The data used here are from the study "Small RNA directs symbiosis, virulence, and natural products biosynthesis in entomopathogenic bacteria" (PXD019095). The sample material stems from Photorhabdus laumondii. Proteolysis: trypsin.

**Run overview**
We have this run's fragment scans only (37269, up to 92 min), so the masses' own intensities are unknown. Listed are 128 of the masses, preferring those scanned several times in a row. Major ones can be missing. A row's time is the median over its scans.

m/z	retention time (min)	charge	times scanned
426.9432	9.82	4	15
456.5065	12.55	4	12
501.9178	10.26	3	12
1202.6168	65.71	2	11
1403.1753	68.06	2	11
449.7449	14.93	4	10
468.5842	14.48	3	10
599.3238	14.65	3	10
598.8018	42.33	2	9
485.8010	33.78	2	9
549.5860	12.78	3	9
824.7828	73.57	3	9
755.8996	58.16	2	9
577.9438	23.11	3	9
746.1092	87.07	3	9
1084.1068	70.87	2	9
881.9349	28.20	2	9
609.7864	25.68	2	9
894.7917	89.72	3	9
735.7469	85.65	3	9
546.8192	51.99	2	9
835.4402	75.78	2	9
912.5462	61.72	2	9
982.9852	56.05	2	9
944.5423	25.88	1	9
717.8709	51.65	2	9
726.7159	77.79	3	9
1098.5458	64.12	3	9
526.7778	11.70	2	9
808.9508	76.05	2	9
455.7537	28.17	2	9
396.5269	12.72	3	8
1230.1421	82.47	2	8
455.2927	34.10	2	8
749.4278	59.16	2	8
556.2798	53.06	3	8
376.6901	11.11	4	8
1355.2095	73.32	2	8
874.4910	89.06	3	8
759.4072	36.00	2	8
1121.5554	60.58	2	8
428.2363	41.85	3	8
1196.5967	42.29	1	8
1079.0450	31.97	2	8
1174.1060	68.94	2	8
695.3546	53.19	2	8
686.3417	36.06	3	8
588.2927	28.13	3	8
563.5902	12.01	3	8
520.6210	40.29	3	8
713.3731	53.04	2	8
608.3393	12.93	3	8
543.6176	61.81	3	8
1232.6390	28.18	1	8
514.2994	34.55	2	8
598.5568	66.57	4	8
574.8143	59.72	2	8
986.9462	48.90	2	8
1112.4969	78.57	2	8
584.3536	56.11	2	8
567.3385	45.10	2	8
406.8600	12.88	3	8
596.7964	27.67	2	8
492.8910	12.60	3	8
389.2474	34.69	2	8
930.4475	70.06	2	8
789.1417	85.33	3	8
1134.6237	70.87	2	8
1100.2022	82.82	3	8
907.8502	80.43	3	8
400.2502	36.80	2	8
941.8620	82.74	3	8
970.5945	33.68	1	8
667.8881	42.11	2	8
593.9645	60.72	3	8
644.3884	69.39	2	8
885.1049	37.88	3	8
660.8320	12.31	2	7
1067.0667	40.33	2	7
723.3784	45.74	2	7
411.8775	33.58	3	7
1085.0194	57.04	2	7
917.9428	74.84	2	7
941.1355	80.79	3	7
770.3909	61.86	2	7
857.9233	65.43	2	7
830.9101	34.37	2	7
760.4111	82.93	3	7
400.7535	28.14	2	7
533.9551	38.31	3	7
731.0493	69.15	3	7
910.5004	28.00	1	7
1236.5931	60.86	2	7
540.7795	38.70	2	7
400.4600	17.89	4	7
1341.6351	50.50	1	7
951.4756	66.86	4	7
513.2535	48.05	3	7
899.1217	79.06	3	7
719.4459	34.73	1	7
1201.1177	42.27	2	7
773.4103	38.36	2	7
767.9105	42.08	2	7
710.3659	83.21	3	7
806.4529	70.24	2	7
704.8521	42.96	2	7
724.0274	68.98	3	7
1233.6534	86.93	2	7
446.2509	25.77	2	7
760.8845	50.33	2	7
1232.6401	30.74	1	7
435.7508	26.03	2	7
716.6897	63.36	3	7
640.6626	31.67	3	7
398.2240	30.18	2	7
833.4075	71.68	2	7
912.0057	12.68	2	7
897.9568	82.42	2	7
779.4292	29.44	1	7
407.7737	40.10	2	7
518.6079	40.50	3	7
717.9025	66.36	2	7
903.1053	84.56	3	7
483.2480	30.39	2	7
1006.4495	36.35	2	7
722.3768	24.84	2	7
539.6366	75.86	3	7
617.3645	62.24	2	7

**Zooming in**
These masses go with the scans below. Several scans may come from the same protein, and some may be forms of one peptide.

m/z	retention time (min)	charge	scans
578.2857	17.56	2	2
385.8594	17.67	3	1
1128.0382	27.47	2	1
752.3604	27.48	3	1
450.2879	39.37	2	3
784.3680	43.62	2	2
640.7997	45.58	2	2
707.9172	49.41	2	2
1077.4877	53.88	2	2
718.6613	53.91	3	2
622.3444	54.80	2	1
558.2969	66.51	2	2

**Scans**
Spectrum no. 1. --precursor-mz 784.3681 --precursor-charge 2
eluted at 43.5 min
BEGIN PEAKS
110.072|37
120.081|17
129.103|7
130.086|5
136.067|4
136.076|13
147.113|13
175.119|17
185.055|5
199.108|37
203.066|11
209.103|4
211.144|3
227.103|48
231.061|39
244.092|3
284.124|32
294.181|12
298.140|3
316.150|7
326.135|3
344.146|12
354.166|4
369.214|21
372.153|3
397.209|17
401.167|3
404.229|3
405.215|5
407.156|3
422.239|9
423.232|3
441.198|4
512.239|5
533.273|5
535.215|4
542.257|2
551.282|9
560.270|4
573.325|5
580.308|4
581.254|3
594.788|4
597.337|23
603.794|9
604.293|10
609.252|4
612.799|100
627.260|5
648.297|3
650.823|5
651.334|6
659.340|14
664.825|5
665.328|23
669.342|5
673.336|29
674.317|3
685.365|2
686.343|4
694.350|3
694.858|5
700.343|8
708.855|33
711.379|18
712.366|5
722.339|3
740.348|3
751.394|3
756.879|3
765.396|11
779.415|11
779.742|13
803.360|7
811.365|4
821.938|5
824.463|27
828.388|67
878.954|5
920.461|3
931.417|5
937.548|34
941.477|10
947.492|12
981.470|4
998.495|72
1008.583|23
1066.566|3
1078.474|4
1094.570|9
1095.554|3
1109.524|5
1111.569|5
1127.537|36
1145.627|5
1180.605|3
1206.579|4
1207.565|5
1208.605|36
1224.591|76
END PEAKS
Ranking:
- DDLPEGIYNEQFK - 99%
Interpreted peaks:
147.113  y1
294.181  y2
422.239  y3
551.282  y4
665.328  y5
828.388  y6
941.477  y7
998.495  y8
1127.537  y9
1224.591  y10
612.799  y10^2
669.342  y11^2
231.061  b2
344.146  b3
441.198  b4
627.260  b6
740.348  b7
129.103  y1-H2O
130.086  y1-NH3
404.229  y3-H2O
405.215  y3-NH3
533.273  y4-H2O
648.297  y5-NH3
811.365  y6-NH3
981.470  y8-NH3
1109.524  y9-H2O
1206.579  y10-H2O
1207.565  y10-NH3
603.794  y10-H2O^2
326.135  b3-H2O
609.252  b6-H2O
722.339  b7-H2O
203.066  a2
316.150  a3
199.108  int PE-CO
211.144  int LP
227.103  int PE
244.092  int NE
284.124  int PEG
372.153  int NEQ
397.209  int LPEG
407.156  int YNE
535.215  int YNEQ
560.270  int PEGIY
674.317  int PEGIYN
120.081  imm. F
136.076  imm. Y
604.293  y10-H2O^2 M+1

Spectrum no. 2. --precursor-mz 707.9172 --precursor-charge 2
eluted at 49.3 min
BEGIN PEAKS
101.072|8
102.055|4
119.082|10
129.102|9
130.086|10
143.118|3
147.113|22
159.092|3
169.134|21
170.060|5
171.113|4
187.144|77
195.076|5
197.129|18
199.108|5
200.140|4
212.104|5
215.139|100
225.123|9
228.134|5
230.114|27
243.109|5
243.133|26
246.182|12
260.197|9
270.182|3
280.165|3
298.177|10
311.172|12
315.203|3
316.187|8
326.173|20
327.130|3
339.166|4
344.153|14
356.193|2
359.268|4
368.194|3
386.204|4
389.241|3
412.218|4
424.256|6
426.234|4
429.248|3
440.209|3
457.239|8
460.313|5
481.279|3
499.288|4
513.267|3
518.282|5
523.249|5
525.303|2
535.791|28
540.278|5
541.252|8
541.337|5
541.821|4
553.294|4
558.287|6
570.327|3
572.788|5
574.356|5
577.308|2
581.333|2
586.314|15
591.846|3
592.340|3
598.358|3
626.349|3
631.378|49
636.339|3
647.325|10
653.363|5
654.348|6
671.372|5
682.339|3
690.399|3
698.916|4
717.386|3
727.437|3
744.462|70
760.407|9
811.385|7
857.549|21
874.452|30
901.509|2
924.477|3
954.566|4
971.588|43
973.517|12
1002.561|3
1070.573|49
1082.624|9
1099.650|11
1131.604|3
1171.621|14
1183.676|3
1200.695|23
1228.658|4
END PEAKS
Ranking:
- TLTQNILGNTLVK - 99%
Interpreted peaks:
147.113  y1
246.182  y2
359.268  y3
460.313  y4
574.356  y5
631.378  y6
744.462  y7
857.549  y8
971.588  y9
1099.650  y10
1200.695  y11
215.139  b2
316.187  b3
558.287  b5
671.372  b6
129.102  y1-H2O
130.086  y1-NH3
727.437  y7-NH3
954.566  y9-NH3
1082.624  y10-NH3
1183.676  y11-NH3
591.846  y11-H2O^2
592.340  y11-NH3^2
197.129  b2-H2O
298.177  b3-H2O
426.234  b4-H2O
540.278  b5-H2O
653.363  b6-H2O
654.348  b6-NH3
187.144  a2
698.916  prec-H2O^2
143.118  int LG-CO
171.113  int LG
200.140  int NI-CO
212.104  int TQ-H2O
228.134  int NI
230.114  int TQ
243.109  int QN
344.153  int TQN
356.193  int QNI
386.204  int LGNT
457.239  int LTQN
101.072  imm. Q
Probably co-isolated: EITPVNIEEELK, 2+, precursor 707.38. Ions: b2 243.133, y2 260.197, y3 389.241, y4 518.282, y5 647.325, y6 760.407, y7 874.452, y8 973.517, y9 1070.573, y10 1171.621

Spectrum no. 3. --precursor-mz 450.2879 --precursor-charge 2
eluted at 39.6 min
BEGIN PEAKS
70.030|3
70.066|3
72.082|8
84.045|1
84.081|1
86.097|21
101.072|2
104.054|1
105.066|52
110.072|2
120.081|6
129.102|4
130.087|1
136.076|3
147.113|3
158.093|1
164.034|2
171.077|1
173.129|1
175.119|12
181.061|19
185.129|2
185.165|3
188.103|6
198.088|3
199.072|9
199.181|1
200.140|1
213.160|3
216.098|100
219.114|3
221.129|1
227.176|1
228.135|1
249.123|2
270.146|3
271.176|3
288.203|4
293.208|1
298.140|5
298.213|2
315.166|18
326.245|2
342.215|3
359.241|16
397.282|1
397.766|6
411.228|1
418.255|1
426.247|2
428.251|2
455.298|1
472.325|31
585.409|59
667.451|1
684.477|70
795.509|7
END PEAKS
Ranking:
- SQVLLALR - 99%
Interpreted peaks:
175.119  y1
288.203  y2
359.241  y3
472.325  y4
585.409  y5
293.208  y5^2
684.477  y6
216.098  b2
315.166  b3
428.251  b4
158.093  y1-NH3
271.176  y2-NH3
342.215  y3-NH3
455.298  y4-NH3
667.451  y6-NH3
795.509  y7-NH3
198.088  b2-H2O
199.072  b2-NH3
298.140  b3-NH3
411.228  b4-NH3
188.103  a2
185.129  int LA
185.165  int VL-CO
199.181  int LL-CO
200.140  int QV-CO
213.160  int VL
227.176  int LL
228.135  int QV
298.213  int LLA
326.245  int VLL
397.282  int VLLA
72.082  imm. V
84.045  imm. Q-NH3
86.097  imm. L/I
101.072  imm. Q

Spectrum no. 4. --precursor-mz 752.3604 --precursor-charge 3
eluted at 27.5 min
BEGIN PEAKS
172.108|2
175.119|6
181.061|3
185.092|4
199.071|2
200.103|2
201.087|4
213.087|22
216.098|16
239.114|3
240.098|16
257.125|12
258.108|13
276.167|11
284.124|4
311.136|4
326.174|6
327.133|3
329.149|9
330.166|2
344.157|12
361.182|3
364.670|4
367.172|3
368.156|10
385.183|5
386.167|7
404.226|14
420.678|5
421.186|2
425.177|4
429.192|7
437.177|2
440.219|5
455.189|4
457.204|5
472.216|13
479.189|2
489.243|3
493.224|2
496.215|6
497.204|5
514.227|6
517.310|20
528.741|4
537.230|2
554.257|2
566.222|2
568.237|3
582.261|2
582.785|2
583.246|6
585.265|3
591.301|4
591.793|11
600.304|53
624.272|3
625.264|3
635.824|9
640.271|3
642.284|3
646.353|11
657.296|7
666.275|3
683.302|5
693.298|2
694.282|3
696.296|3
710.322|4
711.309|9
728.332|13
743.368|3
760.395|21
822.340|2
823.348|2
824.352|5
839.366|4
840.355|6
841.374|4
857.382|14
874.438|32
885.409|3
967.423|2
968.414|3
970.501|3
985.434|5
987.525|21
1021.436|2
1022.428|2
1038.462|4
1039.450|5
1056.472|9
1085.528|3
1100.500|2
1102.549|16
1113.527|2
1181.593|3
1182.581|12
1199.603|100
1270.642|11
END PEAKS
Ranking:
- SQQQQGAEQAPDLNNELQTR - 99%
Interpreted peaks:
175.119  y1
276.167  y2
404.226  y3
517.310  y4
646.353  y5
760.395  y6
874.438  y7
987.525  y8
1102.549  y9
1199.603  y10
600.304  y10^2
1270.642  y11
635.824  y11^2
216.098  b2
344.157  b3
472.216  b4
657.296  b6
728.332  b7
857.382  b8
985.434  b9
1056.472  b10
743.368  y6-NH3
970.501  y8-NH3
1085.528  y9-NH3
1181.593  y10-H2O
1182.581  y10-NH3
591.301  y10-H2O^2
591.793  y10-NH3^2
199.071  b2-NH3
327.133  b3-NH3
455.189  b4-NH3
582.261  b5-H2O
583.246  b5-NH3
640.271  b6-NH3
710.322  b7-H2O
711.309  b7-NH3
839.366  b8-H2O
840.355  b8-NH3
967.423  b9-H2O
968.414  b9-NH3
1038.462  b10-H2O
1039.450  b10-NH3
172.108  int QA-CO
185.092  int PD-CO
200.103  int QA
201.087  int AE
213.087  int PD
240.098  int EQ-H2O
257.125  int QQ
258.108  int EQ
284.124  int APD
311.136  int AEQ-H2O
326.174  int PDL
329.149  int AEQ
385.183  int QQQ
386.167  int QGAE
440.219  int PDLN
457.204  int DLNN
554.257  int PDLNN
683.302  int PDLNNE

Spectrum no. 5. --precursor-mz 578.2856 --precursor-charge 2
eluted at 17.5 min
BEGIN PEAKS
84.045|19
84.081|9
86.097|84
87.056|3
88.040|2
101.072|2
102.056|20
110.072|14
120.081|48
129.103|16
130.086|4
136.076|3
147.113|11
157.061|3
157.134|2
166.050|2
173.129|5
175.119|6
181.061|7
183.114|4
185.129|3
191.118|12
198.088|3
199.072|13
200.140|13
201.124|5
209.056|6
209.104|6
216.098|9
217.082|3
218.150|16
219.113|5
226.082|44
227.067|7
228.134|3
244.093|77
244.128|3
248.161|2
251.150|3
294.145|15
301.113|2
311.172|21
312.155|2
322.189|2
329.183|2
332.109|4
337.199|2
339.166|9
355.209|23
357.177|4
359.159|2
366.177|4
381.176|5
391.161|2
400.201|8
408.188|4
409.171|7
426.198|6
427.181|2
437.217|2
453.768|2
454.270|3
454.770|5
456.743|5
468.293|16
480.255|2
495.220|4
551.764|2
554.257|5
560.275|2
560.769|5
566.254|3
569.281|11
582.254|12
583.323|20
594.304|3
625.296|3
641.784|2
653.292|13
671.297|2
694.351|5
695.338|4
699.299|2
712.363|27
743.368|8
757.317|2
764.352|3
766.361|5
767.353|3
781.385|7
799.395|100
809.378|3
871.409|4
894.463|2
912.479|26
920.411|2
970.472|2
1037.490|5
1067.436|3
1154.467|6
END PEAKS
Ranking:
- ENISEDLHAK - 99%
Interpreted peaks:
147.113  y1
218.150  y2
355.209  y3
468.293  y4
583.323  y5
712.363  y6
799.395  y7
400.201  y7^2
912.479  y8
456.743  y8^2
244.093  b2
357.177  b3
129.103  y1-H2O
130.086  y1-NH3
200.140  y2-H2O
201.124  y2-NH3
337.199  y3-H2O
694.351  y6-H2O
695.338  y6-NH3
781.385  y7-H2O
894.463  y8-H2O
226.082  b2-H2O
227.067  b2-NH3
339.166  b3-H2O
426.198  b4-H2O
427.181  b4-NH3
920.411  b8-H2O
102.056  a1
216.098  a2
329.183  a3
569.281  prec-H2O^2
199.072  int SE-H2O
209.104  int HA
217.082  int SE
228.134  int NI
251.150  int LH
322.189  int LHA
332.109  int SED
366.177  int DLH
437.217  int DLHA
495.220  int EDLH
84.045  imm. E-H2O
84.081  imm. K-NH3
86.097  imm. L/I
87.056  imm. N
88.040  imm. D
110.072  imm. H

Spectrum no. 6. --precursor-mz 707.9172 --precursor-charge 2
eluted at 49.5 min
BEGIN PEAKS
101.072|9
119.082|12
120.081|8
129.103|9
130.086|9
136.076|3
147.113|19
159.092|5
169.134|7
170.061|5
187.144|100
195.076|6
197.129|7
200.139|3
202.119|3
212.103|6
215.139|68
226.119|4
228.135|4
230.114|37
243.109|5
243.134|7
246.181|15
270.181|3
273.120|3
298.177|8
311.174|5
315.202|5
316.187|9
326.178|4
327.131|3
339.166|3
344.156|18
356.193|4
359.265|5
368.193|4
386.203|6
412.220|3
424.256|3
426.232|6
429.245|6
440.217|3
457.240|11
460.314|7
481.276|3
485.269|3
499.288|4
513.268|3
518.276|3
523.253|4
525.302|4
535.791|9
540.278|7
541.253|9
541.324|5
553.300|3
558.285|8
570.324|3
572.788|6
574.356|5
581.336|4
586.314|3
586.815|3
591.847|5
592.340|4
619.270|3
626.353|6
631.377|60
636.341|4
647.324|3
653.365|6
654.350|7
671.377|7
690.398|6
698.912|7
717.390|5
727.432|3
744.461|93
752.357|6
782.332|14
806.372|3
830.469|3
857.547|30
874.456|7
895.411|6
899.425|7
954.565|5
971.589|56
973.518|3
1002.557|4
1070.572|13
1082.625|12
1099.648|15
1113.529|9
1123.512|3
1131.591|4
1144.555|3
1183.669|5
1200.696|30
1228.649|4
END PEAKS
Same precursor as scan 2 and at about the same time. Recurring here: that scan's y4, y5, y6, y7, y8, y9, y10 and y11.
Ranking:
- TLTQNILGNTLVK - 99%
Interpreted peaks:
147.113  y1
246.181  y2
359.265  y3
460.314  y4
574.356  y5
631.377  y6
744.461  y7
857.547  y8
971.589  y9
1099.648  y10
1200.696  y11
215.139  b2
316.187  b3
558.285  b5
671.377  b6
129.103  y1-H2O
130.086  y1-NH3
727.432  y7-NH3
954.565  y9-NH3
1082.625  y10-NH3
541.324  y10-H2O^2
1183.669  y11-NH3
591.847  y11-H2O^2
592.340  y11-NH3^2
197.129  b2-H2O
298.177  b3-H2O
426.232  b4-H2O
540.278  b5-H2O
653.365  b6-H2O
654.350  b6-NH3
187.144  a2
698.912  prec-H2O^2
200.139  int NI-CO
202.119  int TQ-CO
212.103  int TQ-H2O
228.135  int NI
230.114  int TQ
243.109  int QN
273.120  int GNT
344.156  int TQN
356.193  int QNI
386.203  int LGNT
457.240  int LTQN
101.072  imm. Q
Probably co-isolated: EITPVNIEEELK, 2+, precursor 707.38. Ions: b2 243.134, y4 518.276, y5 647.324, y7 874.456, y8 973.518, y9 1070.572

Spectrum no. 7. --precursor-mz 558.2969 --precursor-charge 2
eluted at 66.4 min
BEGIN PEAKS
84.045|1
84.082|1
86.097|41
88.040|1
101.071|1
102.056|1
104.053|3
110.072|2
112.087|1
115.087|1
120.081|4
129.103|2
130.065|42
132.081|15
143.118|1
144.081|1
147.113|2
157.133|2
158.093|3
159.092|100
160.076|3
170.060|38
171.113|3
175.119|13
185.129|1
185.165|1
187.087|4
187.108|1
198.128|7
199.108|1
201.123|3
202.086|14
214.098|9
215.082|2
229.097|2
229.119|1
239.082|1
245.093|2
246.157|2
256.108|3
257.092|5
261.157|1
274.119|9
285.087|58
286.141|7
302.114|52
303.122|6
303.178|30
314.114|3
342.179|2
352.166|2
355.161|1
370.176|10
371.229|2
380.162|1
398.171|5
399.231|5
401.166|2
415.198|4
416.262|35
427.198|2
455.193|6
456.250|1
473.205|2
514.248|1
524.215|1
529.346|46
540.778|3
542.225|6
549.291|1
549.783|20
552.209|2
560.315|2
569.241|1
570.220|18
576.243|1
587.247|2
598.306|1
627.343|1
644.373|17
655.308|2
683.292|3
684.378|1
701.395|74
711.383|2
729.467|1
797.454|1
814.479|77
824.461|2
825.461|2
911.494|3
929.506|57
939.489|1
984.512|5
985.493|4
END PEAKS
Ranking:
- WDLGDILGAR - 99%
Interpreted peaks:
175.119  y1
246.157  y2
303.178  y3
416.262  y4
529.346  y5
644.373  y6
701.395  y7
814.479  y8
929.506  y9
302.114  b2
415.198  b3
587.247  b5
158.093  y1-NH3
399.231  y4-NH3
627.343  y6-NH3
797.454  y8-NH3
911.494  y9-H2O
456.250  y9-H2O^2
569.241  b5-H2O
274.119  a2
549.291  prec-H2O^2
549.783  prec-NH3^2
143.118  int LG-CO
171.113  int LG
201.123  int DL-CO
229.119  int DL
286.141  int DLG
401.166  int DLGD
86.097  imm. L/I
88.040  imm. D
112.087  imm. R-NH3
159.092  imm. W
303.122  b2 M+1

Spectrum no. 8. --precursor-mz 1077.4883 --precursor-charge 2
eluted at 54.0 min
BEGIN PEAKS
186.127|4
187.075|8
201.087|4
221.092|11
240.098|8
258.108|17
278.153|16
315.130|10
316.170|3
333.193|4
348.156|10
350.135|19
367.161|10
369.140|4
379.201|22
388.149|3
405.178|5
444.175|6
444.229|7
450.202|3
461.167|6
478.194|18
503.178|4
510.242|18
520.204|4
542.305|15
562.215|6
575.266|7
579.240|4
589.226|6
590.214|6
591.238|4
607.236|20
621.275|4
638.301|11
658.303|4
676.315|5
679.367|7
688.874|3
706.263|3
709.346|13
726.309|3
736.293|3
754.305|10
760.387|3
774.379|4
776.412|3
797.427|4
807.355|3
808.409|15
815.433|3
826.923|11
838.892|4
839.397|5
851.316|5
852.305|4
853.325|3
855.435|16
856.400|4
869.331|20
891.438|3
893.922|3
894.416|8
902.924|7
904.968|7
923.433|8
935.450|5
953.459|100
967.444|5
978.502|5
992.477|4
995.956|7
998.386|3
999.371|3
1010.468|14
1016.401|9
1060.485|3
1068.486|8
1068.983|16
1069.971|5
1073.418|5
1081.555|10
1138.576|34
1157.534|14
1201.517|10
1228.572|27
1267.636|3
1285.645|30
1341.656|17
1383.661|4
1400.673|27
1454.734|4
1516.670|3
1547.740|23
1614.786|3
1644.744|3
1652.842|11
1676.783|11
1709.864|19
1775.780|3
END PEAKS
Ranking:
- YGEQEFDFGKPFAQMTMK - 99%
Interpreted peaks:
278.153  y2
379.201  y3
510.242  y4
638.301  y5
856.400  y7
953.459  y8
1081.555  y9
1138.576  y10
1285.645  y11
1400.673  y12
1547.740  y13
774.379  y13^2
1676.783  y14
838.892  y14^2
902.924  y15^2
967.444  y16^2
995.956  y17^2
221.092  b2
350.135  b3
478.194  b4
607.236  b5
754.305  b6
869.331  b7
1016.401  b8
1073.418  b9
1201.517  b10
1516.670  b13
1644.744  b14
1775.780  b15
621.275  y5-NH3
935.450  y8-H2O
1267.636  y11-H2O
893.922  y15-H2O^2
894.416  y15-NH3^2
461.167  b4-NH3
589.226  b5-H2O
590.214  b5-NH3
736.293  b6-H2O
851.316  b7-H2O
852.305  b7-NH3
998.386  b8-H2O
999.371  b8-NH3
450.202  a4
579.240  a5
726.309  a6
1068.486  prec-H2O^2
1068.983  prec-NH3^2
186.127  int GK
187.075  int GE
240.098  int EQ-H2O
258.108  int EQ
315.130  int GEQ
316.170  int PFA
333.193  int FGK
405.178  int QEF
444.175  int GEQE
444.229  int PFAQ
520.204  int QEFD
575.266  int PFAQM
676.315  int PFAQMT
839.397  y14^2 M+1

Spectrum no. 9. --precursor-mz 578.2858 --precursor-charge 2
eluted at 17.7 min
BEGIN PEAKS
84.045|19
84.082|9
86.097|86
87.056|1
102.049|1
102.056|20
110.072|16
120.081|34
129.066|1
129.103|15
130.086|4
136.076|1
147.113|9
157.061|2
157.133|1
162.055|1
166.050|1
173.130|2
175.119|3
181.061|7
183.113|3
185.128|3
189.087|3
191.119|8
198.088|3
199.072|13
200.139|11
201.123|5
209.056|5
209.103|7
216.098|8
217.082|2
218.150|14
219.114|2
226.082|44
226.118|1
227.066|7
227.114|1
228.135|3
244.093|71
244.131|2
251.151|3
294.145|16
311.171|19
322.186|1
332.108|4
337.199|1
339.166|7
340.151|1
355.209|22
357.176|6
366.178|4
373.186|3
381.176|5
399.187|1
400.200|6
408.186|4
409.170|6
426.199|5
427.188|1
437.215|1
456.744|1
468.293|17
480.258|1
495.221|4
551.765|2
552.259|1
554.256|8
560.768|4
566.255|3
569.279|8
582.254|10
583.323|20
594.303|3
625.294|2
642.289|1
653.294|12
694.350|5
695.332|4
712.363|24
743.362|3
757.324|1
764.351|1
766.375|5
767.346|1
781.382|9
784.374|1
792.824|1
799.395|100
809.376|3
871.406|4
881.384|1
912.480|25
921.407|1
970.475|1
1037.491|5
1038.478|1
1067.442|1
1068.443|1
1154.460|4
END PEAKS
Same precursor as scan 5 and at about the same time. Recurring here: that scan's y3, y4, y5, y6, y7, y7^2, y8 and y8^2.
Ranking:
- ENISEDLHAK - 99%
Interpreted peaks:
147.113  y1
218.150  y2
355.209  y3
468.293  y4
583.323  y5
712.363  y6
799.395  y7
400.200  y7^2
912.480  y8
456.744  y8^2
244.093  b2
357.176  b3
129.103  y1-H2O
130.086  y1-NH3
200.139  y2-H2O
201.123  y2-NH3
337.199  y3-H2O
694.350  y6-H2O
695.332  y6-NH3
781.382  y7-H2O
226.082  b2-H2O
227.066  b2-NH3
339.166  b3-H2O
340.151  b3-NH3
426.199  b4-H2O
102.056  a1
216.098  a2
569.279  prec-H2O^2
189.087  int SE-CO
199.072  int SE-H2O
209.103  int HA
217.082  int SE
228.135  int NI
251.151  int LH
322.186  int LHA
332.108  int SED
366.178  int DLH
437.215  int DLHA
495.221  int EDLH
84.045  imm. E-H2O
84.082  imm. K-NH3
86.097  imm. L/I
87.056  imm. N
110.072  imm. H

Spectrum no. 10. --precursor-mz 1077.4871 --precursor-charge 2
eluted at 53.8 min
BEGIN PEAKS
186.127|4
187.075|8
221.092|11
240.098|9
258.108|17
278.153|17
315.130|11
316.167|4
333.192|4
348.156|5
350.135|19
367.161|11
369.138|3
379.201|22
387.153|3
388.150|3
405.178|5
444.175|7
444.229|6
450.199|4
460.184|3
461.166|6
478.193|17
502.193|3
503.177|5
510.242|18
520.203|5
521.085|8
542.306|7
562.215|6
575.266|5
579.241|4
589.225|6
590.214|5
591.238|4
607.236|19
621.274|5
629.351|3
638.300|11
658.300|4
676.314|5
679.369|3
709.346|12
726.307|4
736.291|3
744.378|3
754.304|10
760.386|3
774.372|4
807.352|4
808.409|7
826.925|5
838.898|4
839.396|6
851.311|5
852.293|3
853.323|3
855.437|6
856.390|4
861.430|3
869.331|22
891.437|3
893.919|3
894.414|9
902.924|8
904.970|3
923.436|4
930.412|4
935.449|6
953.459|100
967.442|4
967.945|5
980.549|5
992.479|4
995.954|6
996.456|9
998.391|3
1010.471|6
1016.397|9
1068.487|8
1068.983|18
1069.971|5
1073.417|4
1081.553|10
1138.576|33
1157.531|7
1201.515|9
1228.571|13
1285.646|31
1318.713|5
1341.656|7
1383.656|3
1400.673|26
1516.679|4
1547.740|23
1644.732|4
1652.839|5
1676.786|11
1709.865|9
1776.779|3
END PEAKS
Same precursor as scan 8 and at about the same time. Recurring here: scan 8's y12, y13, y13^2, y14, y14^2, y15^2, y16^2 and y17^2.
Ranking:
- YGEQEFDFGKPFAQMTMK - 99%
Interpreted peaks:
278.153  y2
379.201  y3
510.242  y4
638.300  y5
953.459  y8
1081.553  y9
1138.576  y10
1285.646  y11
1400.673  y12
1547.740  y13
774.372  y13^2
1676.786  y14
838.898  y14^2
902.924  y15^2
967.442  y16^2
995.954  y17^2
221.092  b2
350.135  b3
478.193  b4
607.236  b5
754.304  b6
869.331  b7
1016.397  b8
1073.417  b9
1201.515  b10
1516.679  b13
1644.732  b14
621.274  y5-NH3
935.449  y8-H2O
1383.656  y12-NH3
893.919  y15-H2O^2
894.414  y15-NH3^2
460.184  b4-H2O
461.166  b4-NH3
589.225  b5-H2O
590.214  b5-NH3
736.291  b6-H2O
998.391  b8-H2O
450.199  a4
579.241  a5
726.307  a6
1068.487  prec-H2O^2
1068.983  prec-NH3^2
186.127  int GK
187.075  int GE
240.098  int EQ-H2O
258.108  int EQ
315.130  int GEQ
316.167  int PFA
333.192  int FGK
369.138  int EQE-H2O
387.153  int EQE
405.178  int QEF
444.175  int GEQE
444.229  int PFAQ
520.203  int QEFD
575.266  int PFAQM
676.314  int PFAQMT
839.396  y14^2 M+1
967.945  y16^2 M+1
996.456  y17^2 M+1

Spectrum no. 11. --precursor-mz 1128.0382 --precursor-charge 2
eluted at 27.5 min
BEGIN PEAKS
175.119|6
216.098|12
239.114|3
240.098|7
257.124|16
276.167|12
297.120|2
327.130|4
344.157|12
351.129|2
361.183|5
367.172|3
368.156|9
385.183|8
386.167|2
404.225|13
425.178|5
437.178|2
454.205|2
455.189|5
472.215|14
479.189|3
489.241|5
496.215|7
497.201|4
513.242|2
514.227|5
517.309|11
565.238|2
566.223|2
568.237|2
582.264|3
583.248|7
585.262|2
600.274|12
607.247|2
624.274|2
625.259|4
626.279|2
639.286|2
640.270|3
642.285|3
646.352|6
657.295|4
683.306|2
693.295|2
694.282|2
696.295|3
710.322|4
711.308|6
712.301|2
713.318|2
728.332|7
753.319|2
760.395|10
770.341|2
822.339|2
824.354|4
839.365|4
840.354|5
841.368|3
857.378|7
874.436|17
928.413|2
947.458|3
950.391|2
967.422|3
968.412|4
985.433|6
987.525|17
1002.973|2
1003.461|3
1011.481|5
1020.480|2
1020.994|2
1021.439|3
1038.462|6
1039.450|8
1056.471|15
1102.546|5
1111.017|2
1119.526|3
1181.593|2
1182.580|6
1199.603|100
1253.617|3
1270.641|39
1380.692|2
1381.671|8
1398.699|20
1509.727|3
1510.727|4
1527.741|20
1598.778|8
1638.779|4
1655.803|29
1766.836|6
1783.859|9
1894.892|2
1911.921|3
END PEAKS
The same neutral mass as scan 4, at another charge and at about the same time. Recurring here: that scan's y4, y5, y6, y7, y8, y9, y10 and y11.
Ranking:
- SQQQQGAEQAPDLNNELQTR - 99%
Interpreted peaks:
175.119  y1
276.167  y2
404.225  y3
517.309  y4
646.352  y5
760.395  y6
874.436  y7
987.525  y8
1102.546  y9
1199.603  y10
1270.641  y11
1398.699  y12
1527.741  y13
1598.778  y14
1655.803  y15
1783.859  y16
1911.921  y17
216.098  b2
344.157  b3
472.215  b4
600.274  b5
657.295  b6
728.332  b7
857.378  b8
985.433  b9
1056.471  b10
1181.593  y10-H2O
1182.580  y10-NH3
1253.617  y11-NH3
1380.692  y12-H2O
1509.727  y13-H2O
1510.727  y13-NH3
1638.779  y15-NH3
1766.836  y16-NH3
1894.892  y17-NH3
947.458  y17-H2O^2
1011.481  y18-H2O^2
327.130  b3-NH3
454.205  b4-H2O
455.189  b4-NH3
582.264  b5-H2O
583.248  b5-NH3
639.286  b6-H2O
640.270  b6-NH3
710.322  b7-H2O
711.308  b7-NH3
839.365  b8-H2O
840.354  b8-NH3
967.422  b9-H2O
968.412  b9-NH3
1038.462  b10-H2O
1039.450  b10-NH3
1119.526  prec-NH3^2
257.124  int QQ
385.183  int QQQ
386.167  int QGAE
513.242  int QQQQ
683.306  int PDLNNE
712.301  b7-NH3 M+1
841.368  b8-NH3 M+1

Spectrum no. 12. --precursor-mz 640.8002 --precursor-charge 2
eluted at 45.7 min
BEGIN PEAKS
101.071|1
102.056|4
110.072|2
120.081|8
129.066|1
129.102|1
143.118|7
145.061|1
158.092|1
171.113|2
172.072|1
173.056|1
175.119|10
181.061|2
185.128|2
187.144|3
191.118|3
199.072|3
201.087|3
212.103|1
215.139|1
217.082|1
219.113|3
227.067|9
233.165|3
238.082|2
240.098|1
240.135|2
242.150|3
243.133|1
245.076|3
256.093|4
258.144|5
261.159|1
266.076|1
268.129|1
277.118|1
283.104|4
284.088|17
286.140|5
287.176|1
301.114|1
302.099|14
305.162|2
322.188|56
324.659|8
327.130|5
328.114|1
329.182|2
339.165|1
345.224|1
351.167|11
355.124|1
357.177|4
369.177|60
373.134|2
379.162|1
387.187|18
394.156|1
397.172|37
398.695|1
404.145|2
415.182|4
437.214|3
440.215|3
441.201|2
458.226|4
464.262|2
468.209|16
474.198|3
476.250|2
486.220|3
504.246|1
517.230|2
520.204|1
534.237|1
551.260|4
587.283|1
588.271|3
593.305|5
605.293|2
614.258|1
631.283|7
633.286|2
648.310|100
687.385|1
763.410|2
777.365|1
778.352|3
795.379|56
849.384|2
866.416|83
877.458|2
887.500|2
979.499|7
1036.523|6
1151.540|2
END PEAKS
Ranking:
- EN[Deamidated]GIAFPNDFR - 99%
Interpreted peaks:
175.119  y1
322.188  y2
437.214  y3
551.260  y4
648.310  y5
324.659  y5^2
795.379  y6
866.416  y7
979.499  y8
1036.523  y9
1151.540  y10
245.076  b2
302.099  b3
415.182  b4
486.220  b5
633.286  b6
158.092  y1-NH3
305.162  y2-NH3
631.283  y5-NH3
777.365  y6-H2O
778.352  y6-NH3
849.384  y7-NH3
227.067  b2-H2O
284.088  b3-H2O
397.172  b4-H2O
468.209  b5-H2O
102.056  a1
217.082  a2
387.187  a4
458.226  a5
605.293  a6
143.118  int GI-CO
145.061  int N[Deamidated]G-CO
171.113  int GI
173.056  int N[Deamidated]G
185.128  int IA
191.118  int AF-CO
212.103  int PN
219.113  int AF
242.150  int GIA
286.140  int N[Deamidated]GI
327.130  int PND
357.177  int N[Deamidated]GIA
474.198  int FPND
120.081  imm. F

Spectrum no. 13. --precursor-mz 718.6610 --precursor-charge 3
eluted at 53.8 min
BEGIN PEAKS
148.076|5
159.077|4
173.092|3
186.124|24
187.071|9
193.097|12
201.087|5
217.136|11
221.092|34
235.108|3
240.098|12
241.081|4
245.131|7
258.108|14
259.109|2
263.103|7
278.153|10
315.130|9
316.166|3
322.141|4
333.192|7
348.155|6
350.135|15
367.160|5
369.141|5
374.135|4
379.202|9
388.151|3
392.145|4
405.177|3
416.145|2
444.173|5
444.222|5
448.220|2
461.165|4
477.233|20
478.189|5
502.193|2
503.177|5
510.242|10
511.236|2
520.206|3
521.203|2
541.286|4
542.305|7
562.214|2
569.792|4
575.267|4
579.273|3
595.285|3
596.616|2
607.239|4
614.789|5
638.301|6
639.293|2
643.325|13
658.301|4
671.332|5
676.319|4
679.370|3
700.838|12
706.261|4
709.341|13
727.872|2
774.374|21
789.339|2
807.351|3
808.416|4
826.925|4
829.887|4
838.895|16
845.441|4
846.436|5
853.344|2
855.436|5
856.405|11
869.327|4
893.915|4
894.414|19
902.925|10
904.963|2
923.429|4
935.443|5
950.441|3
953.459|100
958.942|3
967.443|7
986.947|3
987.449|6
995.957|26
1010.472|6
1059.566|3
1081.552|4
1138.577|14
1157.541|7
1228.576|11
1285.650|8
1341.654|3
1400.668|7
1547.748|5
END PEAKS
The same neutral mass as scan 8, at another charge and at about the same time. Recurring here: scan 8's y11, y12, y13, y13^2, y14^2, y15^2, y16^2 and y17^2.
Ranking:
- YGEQEFDFGKPFAQMTMK - 99%
Interpreted peaks:
278.153  y2
379.202  y3
510.242  y4
638.301  y5
709.341  y6
856.405  y7
953.459  y8
477.233  y8^2
1081.552  y9
541.286  y9^2
1138.577  y10
569.792  y10^2
1285.650  y11
643.325  y11^2
1400.668  y12
700.838  y12^2
1547.748  y13
774.374  y13^2
838.895  y14^2
902.925  y15^2
967.443  y16^2
995.957  y17^2
221.092  b2
350.135  b3
478.189  b4
607.239  b5
869.327  b7
935.443  y8-H2O
829.887  y14-H2O^2
893.915  y15-H2O^2
894.414  y15-NH3^2
986.947  y17-H2O^2
987.449  y17-NH3^2
461.165  b4-NH3
193.097  a2
322.141  a3
159.077  int GE-CO
186.124  int GK
187.071  int GE
217.136  int PF-CO
235.108  int FD-CO
240.098  int EQ-H2O
245.131  int PF
258.108  int EQ
263.103  int FD
315.130  int GEQ
316.166  int PFA
333.192  int FGK
374.135  int EFD-H2O
392.145  int EFD
405.177  int QEF
444.173  int GEQE
444.222  int PFAQ
448.220  int DFGK
520.206  int QEFD
575.267  int PFAQM
676.319  int PFAQMT
259.109  int EQ M+1
Probably co-isolated: EAFVGPTLIAFSNEHPGAAAR, 3+, precursor 719.04. Ions: b2 201.087, b3 348.155, y6 542.305, y7 679.370, y8 808.416

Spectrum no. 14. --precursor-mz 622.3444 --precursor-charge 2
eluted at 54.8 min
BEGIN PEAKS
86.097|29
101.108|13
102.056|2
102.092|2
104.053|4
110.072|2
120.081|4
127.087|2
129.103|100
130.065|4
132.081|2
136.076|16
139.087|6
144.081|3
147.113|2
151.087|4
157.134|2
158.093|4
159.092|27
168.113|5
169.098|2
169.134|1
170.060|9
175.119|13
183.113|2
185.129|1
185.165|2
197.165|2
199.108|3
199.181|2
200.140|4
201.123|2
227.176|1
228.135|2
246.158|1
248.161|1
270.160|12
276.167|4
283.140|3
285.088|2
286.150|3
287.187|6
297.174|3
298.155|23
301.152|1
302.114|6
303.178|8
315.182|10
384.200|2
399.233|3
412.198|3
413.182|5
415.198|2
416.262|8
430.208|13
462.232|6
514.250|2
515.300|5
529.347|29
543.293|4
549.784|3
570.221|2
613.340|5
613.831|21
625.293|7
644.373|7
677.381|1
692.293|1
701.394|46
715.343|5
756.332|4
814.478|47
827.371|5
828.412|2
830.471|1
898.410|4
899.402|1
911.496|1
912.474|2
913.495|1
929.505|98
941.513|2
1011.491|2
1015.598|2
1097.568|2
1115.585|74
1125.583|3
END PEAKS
Against scan 7, this peptide measures about 128.09 Da heavier. Shared peaks include scan 7's y2, y3, y4, y5, y6, y7, y8 and y9. Moved by the same mass: that scan's b2 to 430.208 (b3 here), b3 to 543.293 (b4 here), b5 to 715.343 (b6 here).
Ranking:
- KWDLGDILGAR - 99%
Interpreted peaks:
175.119  y1
246.158  y2
303.178  y3
416.262  y4
529.347  y5
644.373  y6
701.394  y7
814.478  y8
929.505  y9
1115.585  y10
315.182  b2
430.208  b3
543.293  b4
715.343  b6
941.513  b8
158.093  y1-NH3
286.150  y3-NH3
399.233  y4-NH3
911.496  y9-H2O
912.474  y9-NH3
1097.568  y10-H2O
549.784  y10-NH3^2
297.174  b2-H2O
298.155  b2-NH3
412.198  b3-H2O
413.182  b3-NH3
101.108  a1
287.187  a2
515.300  a4
613.340  prec-H2O^2
613.831  prec-NH3^2
199.181  int IL-CO
227.176  int IL
302.114  int WD
415.198  int WDL
86.097  imm. L/I
159.092  imm. W

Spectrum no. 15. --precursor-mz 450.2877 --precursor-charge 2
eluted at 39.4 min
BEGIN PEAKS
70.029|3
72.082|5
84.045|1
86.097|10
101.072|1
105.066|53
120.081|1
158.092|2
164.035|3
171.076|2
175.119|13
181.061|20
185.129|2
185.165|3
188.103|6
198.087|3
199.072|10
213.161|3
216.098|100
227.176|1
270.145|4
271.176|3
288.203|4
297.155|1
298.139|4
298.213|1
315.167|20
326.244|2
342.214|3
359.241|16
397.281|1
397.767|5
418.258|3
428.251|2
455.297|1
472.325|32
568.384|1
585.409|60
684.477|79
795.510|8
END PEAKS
The same precursor as scan 3 and at about the same time. Shared peaks include that scan's b3, b4, y1, y2, y3, y4, y5 and y6.
Ranking:
- SQVLLALR - 99%
Interpreted peaks:
175.119  y1
288.203  y2
359.241  y3
472.325  y4
585.409  y5
684.477  y6
216.098  b2
315.167  b3
428.251  b4
158.092  y1-NH3
271.176  y2-NH3
342.214  y3-NH3
455.297  y4-NH3
568.384  y5-NH3
795.510  y7-NH3
198.087  b2-H2O
199.072  b2-NH3
297.155  b3-H2O
298.139  b3-NH3
188.103  a2
185.129  int LA
185.165  int VL-CO
213.161  int VL
227.176  int LL
298.213  int LLA
326.244  int VLL
397.281  int VLLA
72.082  imm. V
84.045  imm. Q-NH3
86.097  imm. L/I
101.072  imm. Q

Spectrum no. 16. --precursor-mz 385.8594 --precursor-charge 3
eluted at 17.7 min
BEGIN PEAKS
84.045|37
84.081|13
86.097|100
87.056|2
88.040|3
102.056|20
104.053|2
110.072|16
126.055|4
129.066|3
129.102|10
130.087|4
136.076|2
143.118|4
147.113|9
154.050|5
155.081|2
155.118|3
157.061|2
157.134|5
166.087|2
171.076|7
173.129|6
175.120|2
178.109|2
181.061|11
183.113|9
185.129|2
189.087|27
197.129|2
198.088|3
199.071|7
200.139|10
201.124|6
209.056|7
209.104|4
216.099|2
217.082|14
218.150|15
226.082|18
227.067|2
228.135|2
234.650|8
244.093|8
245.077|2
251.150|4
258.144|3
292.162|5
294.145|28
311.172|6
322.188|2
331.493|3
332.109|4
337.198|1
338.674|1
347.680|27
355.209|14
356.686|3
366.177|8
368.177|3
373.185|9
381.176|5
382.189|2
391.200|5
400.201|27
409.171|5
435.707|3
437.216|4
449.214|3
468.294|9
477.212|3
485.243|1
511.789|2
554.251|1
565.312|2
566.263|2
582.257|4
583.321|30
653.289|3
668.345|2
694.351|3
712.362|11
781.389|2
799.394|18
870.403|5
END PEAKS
Same neutral mass as scan 5, in a different charge state and at about the same time. Shared peaks include scan 5's y1, y2, y3, y4, y5, y6, y7 and y7^2.
Ranking:
- ENISEDLHAK - 99%
Interpreted peaks:
147.113  y1
218.150  y2
355.209  y3
178.109  y3^2
468.294  y4
234.650  y4^2
583.321  y5
292.162  y5^2
712.362  y6
356.686  y6^2
799.394  y7
400.201  y7^2
244.093  b2
129.102  y1-H2O
130.087  y1-NH3
200.139  y2-H2O
201.124  y2-NH3
337.198  y3-H2O
565.312  y5-H2O
694.351  y6-H2O
347.680  y6-H2O^2
781.389  y7-H2O
391.200  y7-H2O^2
226.082  b2-H2O
227.067  b2-NH3
102.056  a1
216.099  a2
189.087  int SE-CO
199.071  int SE-H2O
209.104  int HA
217.082  int SE
228.135  int NI
245.077  int ED
251.150  int LH
322.188  int LHA
332.109  int SED
366.177  int DLH
437.216  int DLHA
84.045  imm. E-H2O
84.081  imm. K-NH3
86.097  imm. L/I
87.056  imm. N
88.040  imm. D
110.072  imm. H

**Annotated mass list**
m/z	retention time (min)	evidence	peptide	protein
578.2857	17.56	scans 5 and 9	ENISEDLHAK	lysS
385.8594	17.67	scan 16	ENISEDLHAK	lysS
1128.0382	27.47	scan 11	SQQQQGAEQAPDLNNELQTR	lysS
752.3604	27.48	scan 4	SQQQQGAEQAPDLNNELQTR	lysS
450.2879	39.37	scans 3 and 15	SQVLLALR	lysS
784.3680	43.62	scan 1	DDLPEGIYNEQFK	lysS
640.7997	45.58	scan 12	EN[Deamidated]GIAFPNDFR	lysS
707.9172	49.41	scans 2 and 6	TLTQNILGNTLVK	lysS
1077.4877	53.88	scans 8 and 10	YGEQEFDFGKPFAQMTMK	lysS
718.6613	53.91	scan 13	YGEQEFDFGKPFAQMTMK	lysS
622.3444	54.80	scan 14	KWDLGDILGAR	lysS
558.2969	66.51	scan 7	WDLGDILGAR	lysS

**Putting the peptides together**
- Scans 1, 2, 3, 4, 5, 6, 7, 8, 9, 10, 11, 12, 13, 14, 15 and 16: 9 peptides of Lysine--tRNA ligase (lysS, Q7N1C8). These scans cover residues 2-21, 30-40, 42-51, 101-124, 187-194 and 299-329 of its 504 residues.